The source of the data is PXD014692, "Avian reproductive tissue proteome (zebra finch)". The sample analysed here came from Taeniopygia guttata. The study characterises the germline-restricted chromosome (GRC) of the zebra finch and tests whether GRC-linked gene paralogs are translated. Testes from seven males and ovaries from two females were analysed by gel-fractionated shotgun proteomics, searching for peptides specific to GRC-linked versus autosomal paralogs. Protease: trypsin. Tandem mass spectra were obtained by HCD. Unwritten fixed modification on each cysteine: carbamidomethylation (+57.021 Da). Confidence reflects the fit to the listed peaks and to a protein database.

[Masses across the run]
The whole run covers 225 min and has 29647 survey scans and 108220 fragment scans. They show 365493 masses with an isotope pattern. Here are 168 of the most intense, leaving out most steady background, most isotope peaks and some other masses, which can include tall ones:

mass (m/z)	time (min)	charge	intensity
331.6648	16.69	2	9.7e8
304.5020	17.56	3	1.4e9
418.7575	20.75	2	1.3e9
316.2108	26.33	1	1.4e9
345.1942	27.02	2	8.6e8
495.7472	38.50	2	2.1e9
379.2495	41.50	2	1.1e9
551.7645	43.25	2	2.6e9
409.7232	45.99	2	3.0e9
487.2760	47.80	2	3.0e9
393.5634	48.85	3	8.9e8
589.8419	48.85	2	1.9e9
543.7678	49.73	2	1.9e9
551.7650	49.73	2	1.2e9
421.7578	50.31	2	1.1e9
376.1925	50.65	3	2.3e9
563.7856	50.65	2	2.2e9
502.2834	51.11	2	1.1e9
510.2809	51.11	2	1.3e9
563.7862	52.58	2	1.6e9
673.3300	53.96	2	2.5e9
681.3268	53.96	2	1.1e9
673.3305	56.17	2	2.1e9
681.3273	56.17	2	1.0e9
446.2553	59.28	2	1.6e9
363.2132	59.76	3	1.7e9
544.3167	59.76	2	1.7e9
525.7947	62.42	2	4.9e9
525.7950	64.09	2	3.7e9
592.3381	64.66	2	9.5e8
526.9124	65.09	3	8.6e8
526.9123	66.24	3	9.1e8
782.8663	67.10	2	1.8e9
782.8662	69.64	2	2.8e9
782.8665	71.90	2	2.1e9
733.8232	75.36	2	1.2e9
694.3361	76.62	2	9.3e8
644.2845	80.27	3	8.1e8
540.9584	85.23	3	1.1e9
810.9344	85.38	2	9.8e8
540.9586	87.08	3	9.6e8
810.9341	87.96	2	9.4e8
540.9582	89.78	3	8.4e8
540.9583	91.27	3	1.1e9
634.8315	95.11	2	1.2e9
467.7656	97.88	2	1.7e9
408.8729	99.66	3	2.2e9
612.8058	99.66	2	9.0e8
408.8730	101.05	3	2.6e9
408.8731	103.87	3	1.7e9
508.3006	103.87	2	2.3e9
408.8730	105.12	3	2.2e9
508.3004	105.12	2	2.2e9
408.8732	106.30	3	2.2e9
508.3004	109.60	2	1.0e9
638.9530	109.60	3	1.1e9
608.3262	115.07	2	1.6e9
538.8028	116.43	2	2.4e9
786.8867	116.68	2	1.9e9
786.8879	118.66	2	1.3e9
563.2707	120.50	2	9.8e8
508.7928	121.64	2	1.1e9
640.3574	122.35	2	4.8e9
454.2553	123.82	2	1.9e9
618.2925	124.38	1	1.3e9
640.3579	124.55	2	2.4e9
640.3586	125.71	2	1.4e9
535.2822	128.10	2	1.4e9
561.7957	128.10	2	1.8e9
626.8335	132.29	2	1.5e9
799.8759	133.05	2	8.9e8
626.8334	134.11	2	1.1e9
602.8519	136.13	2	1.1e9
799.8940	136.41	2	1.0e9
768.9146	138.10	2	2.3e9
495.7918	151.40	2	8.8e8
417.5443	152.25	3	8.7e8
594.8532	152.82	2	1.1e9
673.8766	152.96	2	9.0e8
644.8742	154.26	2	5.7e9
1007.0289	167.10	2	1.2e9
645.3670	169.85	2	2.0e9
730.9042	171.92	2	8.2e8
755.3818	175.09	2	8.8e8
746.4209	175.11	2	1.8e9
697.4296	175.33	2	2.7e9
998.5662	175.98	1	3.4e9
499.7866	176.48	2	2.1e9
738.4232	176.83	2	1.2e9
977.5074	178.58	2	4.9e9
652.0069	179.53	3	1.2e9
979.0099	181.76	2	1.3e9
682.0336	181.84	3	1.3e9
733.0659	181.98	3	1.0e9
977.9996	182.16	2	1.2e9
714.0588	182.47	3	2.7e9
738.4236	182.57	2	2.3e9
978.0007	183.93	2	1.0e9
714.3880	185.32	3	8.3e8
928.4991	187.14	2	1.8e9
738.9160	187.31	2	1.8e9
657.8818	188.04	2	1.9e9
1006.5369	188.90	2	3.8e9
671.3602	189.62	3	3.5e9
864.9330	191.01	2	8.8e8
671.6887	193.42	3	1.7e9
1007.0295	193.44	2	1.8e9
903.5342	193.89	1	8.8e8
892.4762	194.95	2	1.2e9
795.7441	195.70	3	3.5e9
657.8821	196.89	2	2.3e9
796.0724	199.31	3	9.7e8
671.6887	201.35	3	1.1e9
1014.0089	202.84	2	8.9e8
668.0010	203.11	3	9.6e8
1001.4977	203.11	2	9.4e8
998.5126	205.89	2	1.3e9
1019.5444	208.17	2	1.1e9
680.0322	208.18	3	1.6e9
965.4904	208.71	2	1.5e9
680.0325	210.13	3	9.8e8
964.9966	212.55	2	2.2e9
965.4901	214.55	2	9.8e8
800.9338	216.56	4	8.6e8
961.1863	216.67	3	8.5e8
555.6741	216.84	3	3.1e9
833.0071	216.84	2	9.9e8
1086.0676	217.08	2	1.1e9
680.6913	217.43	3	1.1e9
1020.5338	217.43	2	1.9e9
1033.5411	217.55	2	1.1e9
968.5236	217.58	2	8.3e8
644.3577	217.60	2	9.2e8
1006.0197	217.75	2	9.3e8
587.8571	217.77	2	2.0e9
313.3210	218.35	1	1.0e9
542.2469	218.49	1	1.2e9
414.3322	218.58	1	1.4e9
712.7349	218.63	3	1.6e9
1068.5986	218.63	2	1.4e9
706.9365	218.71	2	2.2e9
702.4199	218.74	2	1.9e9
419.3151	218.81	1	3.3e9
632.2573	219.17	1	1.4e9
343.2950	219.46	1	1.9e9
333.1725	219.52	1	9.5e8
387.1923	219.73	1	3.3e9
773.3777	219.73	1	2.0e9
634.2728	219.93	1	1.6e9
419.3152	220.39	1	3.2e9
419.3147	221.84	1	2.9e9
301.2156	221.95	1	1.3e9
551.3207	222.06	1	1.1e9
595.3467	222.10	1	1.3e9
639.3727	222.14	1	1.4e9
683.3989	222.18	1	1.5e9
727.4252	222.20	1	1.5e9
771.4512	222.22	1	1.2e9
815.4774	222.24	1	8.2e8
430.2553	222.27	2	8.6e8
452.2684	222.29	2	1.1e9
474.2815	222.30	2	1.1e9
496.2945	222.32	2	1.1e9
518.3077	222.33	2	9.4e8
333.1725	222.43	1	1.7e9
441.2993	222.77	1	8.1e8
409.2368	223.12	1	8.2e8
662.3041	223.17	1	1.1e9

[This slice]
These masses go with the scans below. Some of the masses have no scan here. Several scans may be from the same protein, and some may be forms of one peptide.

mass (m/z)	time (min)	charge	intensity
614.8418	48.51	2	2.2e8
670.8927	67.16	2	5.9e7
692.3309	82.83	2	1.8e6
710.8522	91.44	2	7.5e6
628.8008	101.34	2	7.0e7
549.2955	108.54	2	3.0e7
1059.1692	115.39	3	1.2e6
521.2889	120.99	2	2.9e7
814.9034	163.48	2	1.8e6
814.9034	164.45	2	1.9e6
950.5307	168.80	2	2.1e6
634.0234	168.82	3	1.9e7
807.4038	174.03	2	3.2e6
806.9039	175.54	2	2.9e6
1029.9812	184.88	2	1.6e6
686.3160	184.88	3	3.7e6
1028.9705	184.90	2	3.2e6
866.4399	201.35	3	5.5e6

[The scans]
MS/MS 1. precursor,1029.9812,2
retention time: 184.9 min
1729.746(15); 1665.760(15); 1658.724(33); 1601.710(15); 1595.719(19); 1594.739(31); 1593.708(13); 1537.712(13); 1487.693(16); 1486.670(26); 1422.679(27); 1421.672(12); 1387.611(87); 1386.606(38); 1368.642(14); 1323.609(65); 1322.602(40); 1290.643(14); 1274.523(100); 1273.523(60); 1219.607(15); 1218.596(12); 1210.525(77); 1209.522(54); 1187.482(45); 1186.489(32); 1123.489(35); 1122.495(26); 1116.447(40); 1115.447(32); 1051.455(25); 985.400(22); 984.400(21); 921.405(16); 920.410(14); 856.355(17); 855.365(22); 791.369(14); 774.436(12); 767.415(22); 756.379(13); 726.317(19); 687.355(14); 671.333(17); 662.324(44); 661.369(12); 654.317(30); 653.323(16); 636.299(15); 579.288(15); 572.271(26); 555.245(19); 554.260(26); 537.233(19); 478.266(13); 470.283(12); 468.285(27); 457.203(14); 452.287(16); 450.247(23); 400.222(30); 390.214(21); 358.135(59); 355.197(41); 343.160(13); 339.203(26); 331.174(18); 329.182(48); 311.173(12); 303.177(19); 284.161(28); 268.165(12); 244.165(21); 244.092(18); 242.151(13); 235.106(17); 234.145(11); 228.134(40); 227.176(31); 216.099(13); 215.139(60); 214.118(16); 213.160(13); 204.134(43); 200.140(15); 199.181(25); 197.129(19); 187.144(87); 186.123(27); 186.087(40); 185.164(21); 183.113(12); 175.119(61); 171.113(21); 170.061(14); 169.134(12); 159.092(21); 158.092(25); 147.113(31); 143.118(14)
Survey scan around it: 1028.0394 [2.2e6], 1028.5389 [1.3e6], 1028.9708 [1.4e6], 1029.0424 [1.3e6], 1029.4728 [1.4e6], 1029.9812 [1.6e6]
Annotation:
y1-NH3 158.092
y1 175.119
a2 187.144
b2-H2O 197.129
b2 215.139
int(AGD) 244.092
y2 303.177
b3-H2O 311.173
b3 329.182
int(AGDV) 343.160
int(NAGD) 358.135
b4 400.222
y3 450.247
b6-H2O 554.260
b6-NH3 555.245
b6 572.271
y4 579.288
b7-H2O 653.323
b7-NH3 654.317
y5-CH4SO 662.324
b7 671.333
y5 726.317
y6-CH4SO 791.369
y6 855.365
y7-CH4SO 920.410
y7 984.400
y7 M+1 985.400
y8-CH4SO 1051.455
y8 1115.447
y8 M+1 1116.447
y9-CH4SO 1122.495
y9-CH4SO M+1 1123.489
y9 1186.489
y9 M+1 1187.482
y10-CH4SO 1209.522
y10-CH4SO M+1 1210.525
y10 1273.523
y10 M+1 1274.523
y11-CH4SO 1322.602
y11-CH4SO M+1 1323.609
y11 1386.606
y11 M+1 1387.611
y12-CH4SO 1421.672
y12-CH4SO M+1 1422.679
Possible identities:
1. TLNAGDVLSAMEEM(ox)EFQR isolated at M+2 (confidence 90%)
From: DNA polymerase epsilon subunit 3 (POLE3, A0A674HIT4)

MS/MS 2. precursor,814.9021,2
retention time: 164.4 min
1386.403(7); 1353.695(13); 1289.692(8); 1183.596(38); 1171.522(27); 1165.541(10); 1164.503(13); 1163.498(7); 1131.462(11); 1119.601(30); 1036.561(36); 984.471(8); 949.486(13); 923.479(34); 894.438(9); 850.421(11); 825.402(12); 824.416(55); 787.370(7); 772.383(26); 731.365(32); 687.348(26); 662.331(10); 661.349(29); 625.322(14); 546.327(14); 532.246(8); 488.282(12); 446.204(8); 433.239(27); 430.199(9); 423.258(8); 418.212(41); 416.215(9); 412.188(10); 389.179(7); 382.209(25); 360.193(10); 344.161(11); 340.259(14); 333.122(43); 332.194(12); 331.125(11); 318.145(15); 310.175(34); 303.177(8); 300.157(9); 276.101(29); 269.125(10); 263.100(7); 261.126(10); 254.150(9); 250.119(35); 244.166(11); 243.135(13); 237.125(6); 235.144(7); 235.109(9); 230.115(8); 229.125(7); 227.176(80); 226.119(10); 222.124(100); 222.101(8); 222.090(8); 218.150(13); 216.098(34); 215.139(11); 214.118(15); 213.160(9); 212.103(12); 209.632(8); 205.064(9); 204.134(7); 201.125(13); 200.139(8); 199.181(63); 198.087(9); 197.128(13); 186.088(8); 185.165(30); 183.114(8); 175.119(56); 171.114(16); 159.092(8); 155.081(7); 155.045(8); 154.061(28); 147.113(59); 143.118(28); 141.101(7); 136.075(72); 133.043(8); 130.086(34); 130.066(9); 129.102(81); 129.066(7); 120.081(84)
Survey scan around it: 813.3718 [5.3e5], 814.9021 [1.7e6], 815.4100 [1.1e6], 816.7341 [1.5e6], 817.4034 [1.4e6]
Annotation:
b2 129.066
y1-H2O 129.102
y1-NH3 130.086
Imm-Y 136.075
y1 147.113
y2-H2O 200.139
y2-NH3 201.125
b3-CH4SO 212.103
y2 218.150
b4-CH4SO 269.125
b3 276.101
int(M(ox)GI) 318.145
y3 332.194
b4 333.122
int(M(ox)LV) 360.193
b5-CH4SO 382.209
y4-NH3 416.215
a5 418.212
y4 433.239
b5 446.204
y5 546.327
y6 661.349
b8-H2O 787.370
y7 824.416
y8 923.479
y9 1036.561
y10-CH4SO 1119.601
y10 1183.596
y12 1353.695
Possible identities:
1. GAM(ox)GIM(ox)LVYDITNAK (confidence 99%)
From: small monomeric GTPase (RAB10, A0A674HD48)

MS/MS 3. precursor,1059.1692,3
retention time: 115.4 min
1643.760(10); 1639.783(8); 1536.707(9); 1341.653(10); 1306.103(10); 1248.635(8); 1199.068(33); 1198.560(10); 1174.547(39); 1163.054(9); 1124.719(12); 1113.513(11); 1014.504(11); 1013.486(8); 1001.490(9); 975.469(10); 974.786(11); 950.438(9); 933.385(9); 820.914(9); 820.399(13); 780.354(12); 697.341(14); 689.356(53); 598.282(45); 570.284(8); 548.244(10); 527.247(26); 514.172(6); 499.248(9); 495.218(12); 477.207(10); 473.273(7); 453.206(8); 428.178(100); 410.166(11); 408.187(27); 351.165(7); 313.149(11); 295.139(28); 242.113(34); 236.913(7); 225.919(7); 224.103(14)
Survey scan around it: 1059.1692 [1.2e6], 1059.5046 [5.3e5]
Annotation:
int(PGS-H2O) 224.103
int(PGS) 242.113
int(APGS) 313.149
b4 351.165
b5 408.187
int(PGSAD) 428.178
b6-H2O 477.207
b6 495.218
y9-NH3^2+ 499.248
int(PGSADV) 527.247
b7-H2O 548.244
y6 689.356
b9 780.354
y14^2+ 820.399
b20^2+ 1001.490
y17^2+ 1013.486
y9 1014.504
y19^2+ 1113.513
y20^2+ 1163.054
y10 1174.547
y21^2+ 1198.560
b16 1536.707
y14 1639.783
Possible identities:
1. (pyro)-QAAPGSADVAVAEEKEPRPDCPLDSEQLGR (confidence 90%)
From: Sulfhydryl oxidase (A0A674GDL0)

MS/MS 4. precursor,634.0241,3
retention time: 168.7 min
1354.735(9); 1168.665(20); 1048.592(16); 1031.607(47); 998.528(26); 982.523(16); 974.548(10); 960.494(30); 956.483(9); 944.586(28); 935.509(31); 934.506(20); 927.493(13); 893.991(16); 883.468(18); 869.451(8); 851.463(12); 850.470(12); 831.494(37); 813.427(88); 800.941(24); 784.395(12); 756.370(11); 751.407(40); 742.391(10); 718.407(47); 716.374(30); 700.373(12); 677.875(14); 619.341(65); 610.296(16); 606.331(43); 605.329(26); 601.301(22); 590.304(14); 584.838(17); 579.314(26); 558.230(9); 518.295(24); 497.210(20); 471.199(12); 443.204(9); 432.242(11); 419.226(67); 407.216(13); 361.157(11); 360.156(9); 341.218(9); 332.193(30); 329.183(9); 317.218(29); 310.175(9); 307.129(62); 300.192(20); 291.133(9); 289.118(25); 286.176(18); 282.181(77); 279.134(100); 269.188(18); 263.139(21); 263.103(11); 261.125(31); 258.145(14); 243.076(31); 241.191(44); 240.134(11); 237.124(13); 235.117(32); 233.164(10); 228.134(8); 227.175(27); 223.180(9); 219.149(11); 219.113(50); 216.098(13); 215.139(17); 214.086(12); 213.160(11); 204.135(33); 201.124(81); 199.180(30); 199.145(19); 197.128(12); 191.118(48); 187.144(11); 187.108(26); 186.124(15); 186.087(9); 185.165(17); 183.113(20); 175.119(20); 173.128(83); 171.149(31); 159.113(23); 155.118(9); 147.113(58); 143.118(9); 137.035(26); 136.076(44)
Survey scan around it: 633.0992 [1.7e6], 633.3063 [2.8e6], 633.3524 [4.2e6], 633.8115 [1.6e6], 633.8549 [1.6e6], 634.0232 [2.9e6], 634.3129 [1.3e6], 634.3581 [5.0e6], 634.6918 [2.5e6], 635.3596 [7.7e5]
Annotation:
y1 147.113
a2 173.128
b2-H2O 183.113
b2 201.124
y2-NH3 258.145
b3-H2O 282.181
int(SVV) 286.176
b3 300.192
y6^2+ 310.175
y3 332.193
y4 419.226
int(FGEH) 471.199
y5 518.295
y11^2+ 584.838
y6 619.341
y13^2+ 677.875
y7 718.407
y14-H2O^2+ 742.391
y14^2+ 751.407
y15^2+ 800.941
y8 831.494
y16^2+ 850.470
b8 869.451
y17^2+ 893.991
y9 944.586
b9 956.483
y10 1031.607
y11 1168.665
y13 1354.735
Possible identities:
1. LSVVFGEHSLLVTVSGQK (confidence 99%)
From: Ragulator complex protein LAMTOR4 (LAMTOR4, A0A674HNY1)

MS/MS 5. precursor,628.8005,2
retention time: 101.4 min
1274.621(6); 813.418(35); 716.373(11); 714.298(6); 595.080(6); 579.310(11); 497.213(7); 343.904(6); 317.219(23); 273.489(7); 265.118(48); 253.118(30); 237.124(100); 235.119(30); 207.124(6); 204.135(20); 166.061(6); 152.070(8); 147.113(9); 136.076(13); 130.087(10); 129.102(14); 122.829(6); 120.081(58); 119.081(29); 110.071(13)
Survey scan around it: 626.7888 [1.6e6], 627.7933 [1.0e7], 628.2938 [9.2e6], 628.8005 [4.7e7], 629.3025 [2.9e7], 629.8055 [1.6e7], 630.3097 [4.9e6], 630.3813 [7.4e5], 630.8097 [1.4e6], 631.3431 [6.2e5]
Annotation: none
Possible identities: none found

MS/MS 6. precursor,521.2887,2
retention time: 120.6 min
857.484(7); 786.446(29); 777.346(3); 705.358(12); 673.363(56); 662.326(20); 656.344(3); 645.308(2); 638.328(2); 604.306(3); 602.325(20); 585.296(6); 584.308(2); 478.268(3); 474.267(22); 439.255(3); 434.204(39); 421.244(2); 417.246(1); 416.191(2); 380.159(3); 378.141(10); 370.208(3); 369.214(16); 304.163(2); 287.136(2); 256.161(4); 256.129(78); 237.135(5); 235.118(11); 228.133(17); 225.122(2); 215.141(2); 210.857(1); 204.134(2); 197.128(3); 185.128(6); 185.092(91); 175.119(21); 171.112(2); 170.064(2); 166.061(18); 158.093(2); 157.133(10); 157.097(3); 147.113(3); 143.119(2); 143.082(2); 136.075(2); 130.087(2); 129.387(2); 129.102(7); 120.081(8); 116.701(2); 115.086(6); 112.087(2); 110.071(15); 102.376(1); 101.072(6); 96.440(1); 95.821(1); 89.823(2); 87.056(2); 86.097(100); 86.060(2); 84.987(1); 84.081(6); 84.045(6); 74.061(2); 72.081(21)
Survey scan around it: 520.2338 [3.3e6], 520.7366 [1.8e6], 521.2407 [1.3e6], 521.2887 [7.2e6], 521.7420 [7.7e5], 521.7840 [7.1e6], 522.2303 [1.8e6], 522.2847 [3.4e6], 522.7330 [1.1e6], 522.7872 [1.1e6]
Annotation:
Imm-E-H2O 84.045
a1 86.060
Imm-L/I 86.097
Imm-Q 101.072
Imm-R-NH3 112.087
int(AA-CO) 115.086
int(AA) 143.082
int(GL-CO) 143.119
a2 157.097
int(AL-CO) 157.133
y1-NH3 158.093
int(GL) 171.112
y1 175.119
b2 185.092
int(AL) 185.128
a3 228.133
b3 256.129
y2-NH3 287.136
y2 304.163
b4 369.214
int(LAQG) 370.208
y3 417.246
y4 474.267
y5-NH3 585.296
y5 602.325
y6 673.363
y7 786.446
y8 857.484
Possible identities:
1. (ac)-AAALAQGLER (confidence 99%)
From: Ragulator complex protein LAMTOR4 (LAMTOR4, A0A674HNY1)

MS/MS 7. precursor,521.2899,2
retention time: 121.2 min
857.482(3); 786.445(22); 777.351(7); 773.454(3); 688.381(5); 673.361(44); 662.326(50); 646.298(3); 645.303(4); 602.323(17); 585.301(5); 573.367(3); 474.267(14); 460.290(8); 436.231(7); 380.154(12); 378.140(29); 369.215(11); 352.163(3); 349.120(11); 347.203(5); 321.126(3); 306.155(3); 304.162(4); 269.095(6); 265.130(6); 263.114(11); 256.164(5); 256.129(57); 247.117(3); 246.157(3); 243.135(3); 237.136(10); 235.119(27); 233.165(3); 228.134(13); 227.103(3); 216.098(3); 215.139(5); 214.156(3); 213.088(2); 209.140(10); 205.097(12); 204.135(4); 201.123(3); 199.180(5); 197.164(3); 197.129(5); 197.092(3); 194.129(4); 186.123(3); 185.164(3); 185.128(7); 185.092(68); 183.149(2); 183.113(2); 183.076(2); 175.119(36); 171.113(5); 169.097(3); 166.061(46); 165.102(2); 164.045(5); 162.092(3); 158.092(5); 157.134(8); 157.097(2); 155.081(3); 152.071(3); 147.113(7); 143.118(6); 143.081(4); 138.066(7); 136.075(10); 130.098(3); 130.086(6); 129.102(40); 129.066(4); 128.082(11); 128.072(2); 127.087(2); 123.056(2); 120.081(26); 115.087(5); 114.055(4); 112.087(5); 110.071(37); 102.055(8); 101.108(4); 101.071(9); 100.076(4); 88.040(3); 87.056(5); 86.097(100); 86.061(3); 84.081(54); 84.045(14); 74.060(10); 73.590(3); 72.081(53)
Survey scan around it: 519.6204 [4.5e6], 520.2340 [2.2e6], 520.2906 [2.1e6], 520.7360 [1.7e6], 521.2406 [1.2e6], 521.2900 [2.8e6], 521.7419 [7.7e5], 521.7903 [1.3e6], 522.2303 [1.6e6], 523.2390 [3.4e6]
Same precursor as scan 6. Shared peaks include that scan's b4, y1, y2, y4, y5, y6, y7 and y8.
Annotation:
Imm-E-H2O 84.045
a1 86.061
Imm-L/I 86.097
Imm-Q 101.071
Imm-E 102.055
Imm-R-NH3 112.087
b1 114.055
a2 157.097
y1-NH3 158.092
y1 175.119
b2 185.092
a3 228.134
b3 256.129
int(AAL) 256.164
y2 304.162
b4 369.215
y4 474.267
y5-NH3 585.301
y5 602.323
y6 673.361
y7 786.445
y8 857.482
Possible identities:
1. (ac)-AAALAQGLER (confidence 99%)
From: Ragulator complex protein LAMTOR4 (LAMTOR4, A0A674HNY1)

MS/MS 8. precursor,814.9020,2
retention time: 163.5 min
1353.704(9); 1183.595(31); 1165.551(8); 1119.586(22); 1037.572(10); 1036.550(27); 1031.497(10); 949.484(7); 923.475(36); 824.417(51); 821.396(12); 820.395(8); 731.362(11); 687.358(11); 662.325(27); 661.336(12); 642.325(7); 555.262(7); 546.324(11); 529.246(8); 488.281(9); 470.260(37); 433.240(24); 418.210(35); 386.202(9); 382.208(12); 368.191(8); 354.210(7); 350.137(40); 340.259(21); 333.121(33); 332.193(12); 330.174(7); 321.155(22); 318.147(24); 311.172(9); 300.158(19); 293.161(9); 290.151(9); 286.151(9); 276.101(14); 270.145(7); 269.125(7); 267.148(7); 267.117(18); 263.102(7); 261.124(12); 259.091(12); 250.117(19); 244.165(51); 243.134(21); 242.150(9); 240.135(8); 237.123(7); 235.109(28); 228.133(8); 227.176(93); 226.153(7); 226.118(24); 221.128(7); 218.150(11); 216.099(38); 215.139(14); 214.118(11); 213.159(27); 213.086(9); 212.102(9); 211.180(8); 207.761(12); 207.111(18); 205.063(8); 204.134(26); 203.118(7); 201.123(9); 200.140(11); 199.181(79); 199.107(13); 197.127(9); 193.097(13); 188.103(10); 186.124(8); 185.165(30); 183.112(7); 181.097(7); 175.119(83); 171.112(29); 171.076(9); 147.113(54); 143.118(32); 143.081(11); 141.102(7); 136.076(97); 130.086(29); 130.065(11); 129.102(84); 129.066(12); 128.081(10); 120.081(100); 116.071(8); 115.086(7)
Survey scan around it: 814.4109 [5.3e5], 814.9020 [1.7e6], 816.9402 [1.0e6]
Same precursor as scan 2. The peaks in common include that scan's y2, y3, y4, y5, y7, y8, y10 and y12.
Annotation:
b2 129.066
y1-H2O 129.102
y1-NH3 130.086
Imm-Y 136.076
y1 147.113
y2-H2O 200.140
y2-NH3 201.123
b3-CH4SO 212.102
y2 218.150
b4-CH4SO 269.125
b3 276.101
int(M(ox)GI) 318.147
y3 332.193
b4 333.121
b5-CH4SO 382.208
y4 433.240
b6-CH4SO 529.246
y5 546.324
b7-CH4SO 642.325
y7 824.417
y8 923.475
y10 1183.595
y12 1353.704
Possible identities:
1. GAM(ox)GIM(ox)LVYDITNAK (confidence 99%)
From: small monomeric GTPase (RAB10, A0A674HD48)

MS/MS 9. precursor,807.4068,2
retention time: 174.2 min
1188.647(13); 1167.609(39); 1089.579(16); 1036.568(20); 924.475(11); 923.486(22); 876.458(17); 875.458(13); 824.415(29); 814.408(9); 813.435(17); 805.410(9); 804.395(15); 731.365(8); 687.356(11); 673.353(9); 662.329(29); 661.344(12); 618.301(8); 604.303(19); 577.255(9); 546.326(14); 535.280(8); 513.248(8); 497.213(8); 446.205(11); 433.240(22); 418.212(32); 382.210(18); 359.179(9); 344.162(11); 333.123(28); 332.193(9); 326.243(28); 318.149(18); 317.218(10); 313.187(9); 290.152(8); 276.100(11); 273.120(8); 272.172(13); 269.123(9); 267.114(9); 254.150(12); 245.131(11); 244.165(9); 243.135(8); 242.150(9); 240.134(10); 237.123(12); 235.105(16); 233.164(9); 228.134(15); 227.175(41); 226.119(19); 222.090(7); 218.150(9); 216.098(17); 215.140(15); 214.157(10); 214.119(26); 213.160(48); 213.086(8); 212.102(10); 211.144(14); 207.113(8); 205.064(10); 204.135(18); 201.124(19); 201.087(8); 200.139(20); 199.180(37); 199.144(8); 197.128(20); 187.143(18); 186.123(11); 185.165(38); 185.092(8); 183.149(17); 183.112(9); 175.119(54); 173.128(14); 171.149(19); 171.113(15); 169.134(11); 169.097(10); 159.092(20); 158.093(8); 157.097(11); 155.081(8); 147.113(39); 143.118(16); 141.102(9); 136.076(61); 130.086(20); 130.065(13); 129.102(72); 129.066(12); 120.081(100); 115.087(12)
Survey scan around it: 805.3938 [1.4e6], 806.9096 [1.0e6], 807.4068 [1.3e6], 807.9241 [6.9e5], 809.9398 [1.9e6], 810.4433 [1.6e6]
Annotation:
b2 129.066
y1-H2O 129.102
y1-NH3 130.086
Imm-Y 136.076
y1 147.113
y2-H2O 200.139
y2-NH3 201.124
b3-CH4SO 212.102
y2 218.150
b4-CH4SO 269.123
b3 276.100
int(M(ox)GI) 318.149
y3 332.193
b4 333.123
b5-CH4SO 382.210
a5 418.212
y4 433.240
b5 446.205
b6-CH4SO 513.248
y5 546.326
y7 824.415
y8 923.486
y9 1036.568
y10 1167.609
Possible identities:
1. GAM(ox)GIMLVYDITNAK isolated at M+1 (confidence 99%)
From: small monomeric GTPase (RAB10, A0A674HD48)

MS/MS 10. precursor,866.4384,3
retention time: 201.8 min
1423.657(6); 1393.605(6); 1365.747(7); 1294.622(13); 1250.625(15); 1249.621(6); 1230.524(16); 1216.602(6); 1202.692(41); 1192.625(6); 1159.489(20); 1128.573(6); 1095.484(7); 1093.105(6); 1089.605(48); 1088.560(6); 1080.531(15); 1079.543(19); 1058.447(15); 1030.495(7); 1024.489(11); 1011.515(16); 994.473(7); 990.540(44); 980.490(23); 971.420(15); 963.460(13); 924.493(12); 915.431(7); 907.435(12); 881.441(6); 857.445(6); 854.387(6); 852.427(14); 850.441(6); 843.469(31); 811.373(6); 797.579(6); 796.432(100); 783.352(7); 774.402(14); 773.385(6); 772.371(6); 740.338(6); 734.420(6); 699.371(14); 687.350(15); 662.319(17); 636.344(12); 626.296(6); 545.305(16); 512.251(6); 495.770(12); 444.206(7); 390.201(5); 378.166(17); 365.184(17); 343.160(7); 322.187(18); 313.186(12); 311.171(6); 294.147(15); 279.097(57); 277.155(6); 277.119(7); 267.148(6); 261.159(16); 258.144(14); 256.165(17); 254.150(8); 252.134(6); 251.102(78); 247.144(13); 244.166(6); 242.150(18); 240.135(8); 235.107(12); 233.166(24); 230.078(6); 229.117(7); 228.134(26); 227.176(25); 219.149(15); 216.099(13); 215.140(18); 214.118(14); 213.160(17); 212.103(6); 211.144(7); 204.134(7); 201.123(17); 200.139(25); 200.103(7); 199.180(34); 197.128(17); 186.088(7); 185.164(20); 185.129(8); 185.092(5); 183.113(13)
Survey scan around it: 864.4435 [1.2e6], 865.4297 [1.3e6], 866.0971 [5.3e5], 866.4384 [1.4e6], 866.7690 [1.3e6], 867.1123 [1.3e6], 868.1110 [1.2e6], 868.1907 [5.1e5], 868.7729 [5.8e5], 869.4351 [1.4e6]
Annotation:
int(ASV-H2O) 240.135
a3 244.166
b3-H2O 254.150
int(ASV) 258.144
y2-NH3 277.119
y2 294.147
y3 365.184
b10^2+ 495.770
y4 512.251
b11^2+ 545.305
y5 626.296
y6 740.338
y7 811.373
b9 843.469
y8 971.420
b10 990.540
y9 1058.447
b11 1089.605
y10-CH4SO 1095.484
y10 1159.489
b12 1202.692
y11 1230.524
b13 1365.747
y12 1393.605
Possible identities:
1. SAISRAASVFVLYATSCANNFAM(ox)K isolated at M+2 (confidence 85%)
From: DNA polymerase epsilon subunit 3 (POLE3, A0A674HIT4)

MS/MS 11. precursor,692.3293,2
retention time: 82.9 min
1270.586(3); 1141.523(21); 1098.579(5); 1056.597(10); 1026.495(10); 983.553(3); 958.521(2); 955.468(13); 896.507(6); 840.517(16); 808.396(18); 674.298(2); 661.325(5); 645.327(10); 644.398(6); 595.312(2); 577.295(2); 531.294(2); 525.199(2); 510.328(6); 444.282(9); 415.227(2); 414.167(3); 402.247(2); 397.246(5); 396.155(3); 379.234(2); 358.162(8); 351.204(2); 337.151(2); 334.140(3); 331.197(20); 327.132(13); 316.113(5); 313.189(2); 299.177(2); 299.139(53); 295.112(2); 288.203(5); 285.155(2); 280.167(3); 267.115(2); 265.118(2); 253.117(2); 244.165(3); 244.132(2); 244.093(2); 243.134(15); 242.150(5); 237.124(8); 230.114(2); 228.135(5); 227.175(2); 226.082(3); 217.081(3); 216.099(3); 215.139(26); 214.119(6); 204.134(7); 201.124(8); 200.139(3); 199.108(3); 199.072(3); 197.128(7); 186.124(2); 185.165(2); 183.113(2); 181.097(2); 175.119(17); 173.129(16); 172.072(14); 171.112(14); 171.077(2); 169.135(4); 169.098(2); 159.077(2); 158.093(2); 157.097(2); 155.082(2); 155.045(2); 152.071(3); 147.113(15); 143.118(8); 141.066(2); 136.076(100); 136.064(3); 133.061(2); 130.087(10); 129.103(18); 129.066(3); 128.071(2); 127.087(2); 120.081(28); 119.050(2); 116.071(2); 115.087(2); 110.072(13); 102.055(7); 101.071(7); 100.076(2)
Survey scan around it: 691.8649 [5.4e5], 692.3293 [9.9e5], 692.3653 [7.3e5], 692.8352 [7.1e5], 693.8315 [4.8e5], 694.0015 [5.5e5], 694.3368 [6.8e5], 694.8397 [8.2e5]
Annotation:
Imm-E 102.055
Imm-F 120.081
Imm-Y 136.076
y1-NH3 158.093
y1 175.119
a2 215.139
b2 243.134
y2 288.203
int(EDA) 316.113
int(DAF) 334.140
b3 358.162
y4 531.294
y5 645.327
y6 808.396
y7 955.468
y8 1026.495
y9 1141.523
y10 1270.586
Possible identities:
1. IEDAFYNNELR (confidence 99%)
From: Mitochondrial transcription rescue factor 1 (MTRES1, H0ZPK9)
Probable co-eluting peptide: YYSEPVTVLPSK, charge 2, m/z 691.86; its peaks: y1 147.113, b2 327.132, y3 331.197, b3 414.167, y4 444.282, y6 644.398, y8 840.517, y10 1056.597

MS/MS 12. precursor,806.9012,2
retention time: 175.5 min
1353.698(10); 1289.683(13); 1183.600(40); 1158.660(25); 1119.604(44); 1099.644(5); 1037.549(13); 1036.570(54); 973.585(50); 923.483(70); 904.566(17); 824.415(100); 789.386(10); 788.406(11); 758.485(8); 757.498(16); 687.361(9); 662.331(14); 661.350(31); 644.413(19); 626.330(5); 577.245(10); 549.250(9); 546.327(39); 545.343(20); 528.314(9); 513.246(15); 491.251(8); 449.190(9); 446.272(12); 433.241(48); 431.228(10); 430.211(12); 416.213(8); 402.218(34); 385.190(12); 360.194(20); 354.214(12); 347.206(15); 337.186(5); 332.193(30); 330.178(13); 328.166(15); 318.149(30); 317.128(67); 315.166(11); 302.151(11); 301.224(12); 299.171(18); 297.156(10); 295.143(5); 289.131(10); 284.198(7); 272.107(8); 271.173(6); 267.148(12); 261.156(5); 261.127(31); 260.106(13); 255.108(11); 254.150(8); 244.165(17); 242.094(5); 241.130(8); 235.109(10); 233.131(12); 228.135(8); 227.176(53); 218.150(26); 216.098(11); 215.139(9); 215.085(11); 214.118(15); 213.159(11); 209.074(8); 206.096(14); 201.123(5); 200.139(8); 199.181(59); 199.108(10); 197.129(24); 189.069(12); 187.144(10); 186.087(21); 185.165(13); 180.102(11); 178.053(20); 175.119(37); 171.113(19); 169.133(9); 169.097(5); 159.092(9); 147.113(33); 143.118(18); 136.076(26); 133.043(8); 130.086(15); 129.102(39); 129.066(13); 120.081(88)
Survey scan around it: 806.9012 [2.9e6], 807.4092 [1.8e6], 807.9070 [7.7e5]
Compared with scan 8, this peptide measures about 16.00 Da lighter. The peaks in common include that scan's y2, y3, y4, y5, y7, y8, y10 and y12. Shifted by that mass: that scan's b3 to 260.106, b4 to 317.128.
Annotation:
b2 129.066
y1-H2O 129.102
y1-NH3 130.086
Imm-Y 136.076
y1 147.113
y2-H2O 200.139
y2-NH3 201.123
y2 218.150
b3-H2O 242.094
b3 260.106
a4 289.131
int(MGI) 302.151
y3-NH3 315.166
b4 317.128
int(GIM(ox)) 318.149
y3 332.193
int(M(ox)LV) 360.194
a5 402.218
y4-NH3 416.213
b5 430.211
y4 433.241
int(MGIM(ox)) 449.190
int(LVYD) 491.251
b6-CH4SO 513.246
y5-H2O 528.314
y5 546.327
a6 549.250
b6 577.245
b7-CH4SO 626.330
y6 661.350
y7 824.415
y8 923.483
y9 1036.570
y10-CH4SO 1119.604
y10 1183.600
y12 1353.698
Possible identities:
1. GAMGIM(ox)LVYDITNAK (confidence 90%)
From: small monomeric GTPase (RAB10, A0A674HD48)

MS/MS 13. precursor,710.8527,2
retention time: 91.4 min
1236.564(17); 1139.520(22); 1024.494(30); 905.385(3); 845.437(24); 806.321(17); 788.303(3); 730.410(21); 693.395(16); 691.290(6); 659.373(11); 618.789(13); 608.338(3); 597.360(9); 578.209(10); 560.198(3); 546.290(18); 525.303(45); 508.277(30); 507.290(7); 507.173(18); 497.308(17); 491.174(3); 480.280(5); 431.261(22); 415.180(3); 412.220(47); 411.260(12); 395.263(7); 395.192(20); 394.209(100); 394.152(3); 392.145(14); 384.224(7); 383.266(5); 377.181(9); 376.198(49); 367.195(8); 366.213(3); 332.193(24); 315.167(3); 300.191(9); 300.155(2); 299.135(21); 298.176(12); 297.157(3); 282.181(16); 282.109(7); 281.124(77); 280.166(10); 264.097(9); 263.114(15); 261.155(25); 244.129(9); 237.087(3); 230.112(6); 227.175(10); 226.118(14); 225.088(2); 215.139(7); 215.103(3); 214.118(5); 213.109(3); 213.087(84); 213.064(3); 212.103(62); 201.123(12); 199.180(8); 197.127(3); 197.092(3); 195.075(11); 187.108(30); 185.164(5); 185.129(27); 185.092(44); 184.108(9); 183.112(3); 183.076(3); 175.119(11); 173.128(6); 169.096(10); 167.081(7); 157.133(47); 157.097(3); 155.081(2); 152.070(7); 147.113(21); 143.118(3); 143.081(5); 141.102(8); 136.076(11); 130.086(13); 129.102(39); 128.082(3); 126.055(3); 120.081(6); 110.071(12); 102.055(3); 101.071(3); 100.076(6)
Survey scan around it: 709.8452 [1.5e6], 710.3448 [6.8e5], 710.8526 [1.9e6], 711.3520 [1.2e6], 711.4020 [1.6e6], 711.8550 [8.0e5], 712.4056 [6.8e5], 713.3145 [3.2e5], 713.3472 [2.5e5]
Annotation: none
Possible identities: unassigned

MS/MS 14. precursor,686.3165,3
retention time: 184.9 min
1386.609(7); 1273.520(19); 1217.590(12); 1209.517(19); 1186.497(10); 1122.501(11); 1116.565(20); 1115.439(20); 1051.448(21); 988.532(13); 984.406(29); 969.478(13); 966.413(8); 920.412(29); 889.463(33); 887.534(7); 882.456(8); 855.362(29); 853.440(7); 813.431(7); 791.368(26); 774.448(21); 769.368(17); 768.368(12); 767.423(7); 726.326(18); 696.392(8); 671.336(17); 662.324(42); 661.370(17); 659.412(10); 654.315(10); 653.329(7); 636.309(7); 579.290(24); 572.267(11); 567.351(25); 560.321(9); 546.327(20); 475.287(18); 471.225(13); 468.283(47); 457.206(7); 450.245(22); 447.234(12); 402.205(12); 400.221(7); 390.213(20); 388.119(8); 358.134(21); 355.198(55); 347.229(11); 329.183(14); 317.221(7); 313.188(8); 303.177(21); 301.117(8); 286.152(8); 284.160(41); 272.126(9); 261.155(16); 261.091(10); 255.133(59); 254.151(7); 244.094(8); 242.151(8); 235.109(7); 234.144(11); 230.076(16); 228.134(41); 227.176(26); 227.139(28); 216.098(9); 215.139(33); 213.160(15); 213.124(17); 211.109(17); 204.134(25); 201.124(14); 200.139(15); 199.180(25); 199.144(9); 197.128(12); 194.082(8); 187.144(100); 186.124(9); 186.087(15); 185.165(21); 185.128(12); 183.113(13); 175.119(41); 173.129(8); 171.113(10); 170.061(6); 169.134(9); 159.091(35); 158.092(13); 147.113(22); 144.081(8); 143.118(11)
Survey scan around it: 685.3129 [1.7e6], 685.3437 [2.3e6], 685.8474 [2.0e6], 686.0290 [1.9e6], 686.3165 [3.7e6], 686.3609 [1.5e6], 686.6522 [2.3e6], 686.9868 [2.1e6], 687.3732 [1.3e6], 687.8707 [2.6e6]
Annotation:
y1-NH3 158.092
y1 175.119
a2 187.144
b2-H2O 197.128
b2 215.139
int(AGD) 244.094
int(GDV) 272.126
y2-NH3 286.152
y2 303.177
b3 329.183
int(NAGD) 358.134
b4 400.221
y3 450.245
b6 572.267
y4 579.290
b7-H2O 653.329
b7-NH3 654.315
y5-CH4SO 662.324
b7 671.336
y5 726.326
y6-CH4SO 791.368
b9-H2O 853.440
y6 855.362
y7-CH4SO 920.412
y7-H2O 966.413
y7 984.406
y8-CH4SO 1051.448
y8 1115.439
y9 1186.497
y10-CH4SO 1209.517
y10 1273.520
y11 1386.609
Possible identities:
1. TLNAGDVLSAMEEM(ox)EFQR (confidence 99%)
From: DNA polymerase epsilon subunit 3 (POLE3, A0A674HIT4)

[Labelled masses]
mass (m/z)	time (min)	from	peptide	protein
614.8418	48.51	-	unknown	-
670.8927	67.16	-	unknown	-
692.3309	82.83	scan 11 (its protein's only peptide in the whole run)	IEDAFYNNELR	MTRES1 (rests on one peptide)
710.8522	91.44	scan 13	unknown	-
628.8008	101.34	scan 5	unknown	-
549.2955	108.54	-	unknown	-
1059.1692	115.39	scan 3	(pyro)-QAAPGSADVAVAEEKEPRPDCPLDSEQLGR	Sulfhydryl oxidase (A0A674GDL0)
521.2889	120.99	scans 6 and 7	(ac)-AAALAQGLER	LAMTOR4
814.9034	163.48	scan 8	GAM(ox)GIM(ox)LVYDITNAK	RAB10
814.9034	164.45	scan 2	GAM(ox)GIM(ox)LVYDITNAK	RAB10
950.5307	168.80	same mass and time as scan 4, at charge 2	LSVVFGEHSLLVTVSGQK	LAMTOR4
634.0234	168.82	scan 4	LSVVFGEHSLLVTVSGQK	LAMTOR4
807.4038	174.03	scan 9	GAM(ox)GIMLVYDITNAK isolated at M+1	RAB10
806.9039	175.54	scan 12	GAMGIM(ox)LVYDITNAK	RAB10
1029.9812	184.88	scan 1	TLNAGDVLSAMEEM(ox)EFQR isolated at M+2	POLE3
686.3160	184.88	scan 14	TLNAGDVLSAMEEM(ox)EFQR	POLE3
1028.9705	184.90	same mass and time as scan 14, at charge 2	TLNAGDVLSAMEEM(ox)EFQR	POLE3
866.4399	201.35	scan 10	SAISRAASVFVLYATSCANNFAM(ox)K isolated at M+2	POLE3

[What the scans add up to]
- Scans 1, 10 and 14: 2 peptides of DNA polymerase epsilon subunit 3 (POLE3, A0A674HIT4). These scans cover residues 35-58 and 63-80 of its 168 residues.
- Scans 4, 6 and 7: 2 peptides of Ragulator complex protein LAMTOR4 (LAMTOR4, A0A674HNY1). These scans cover residues 2-11 and 66-83 of its 99 residues.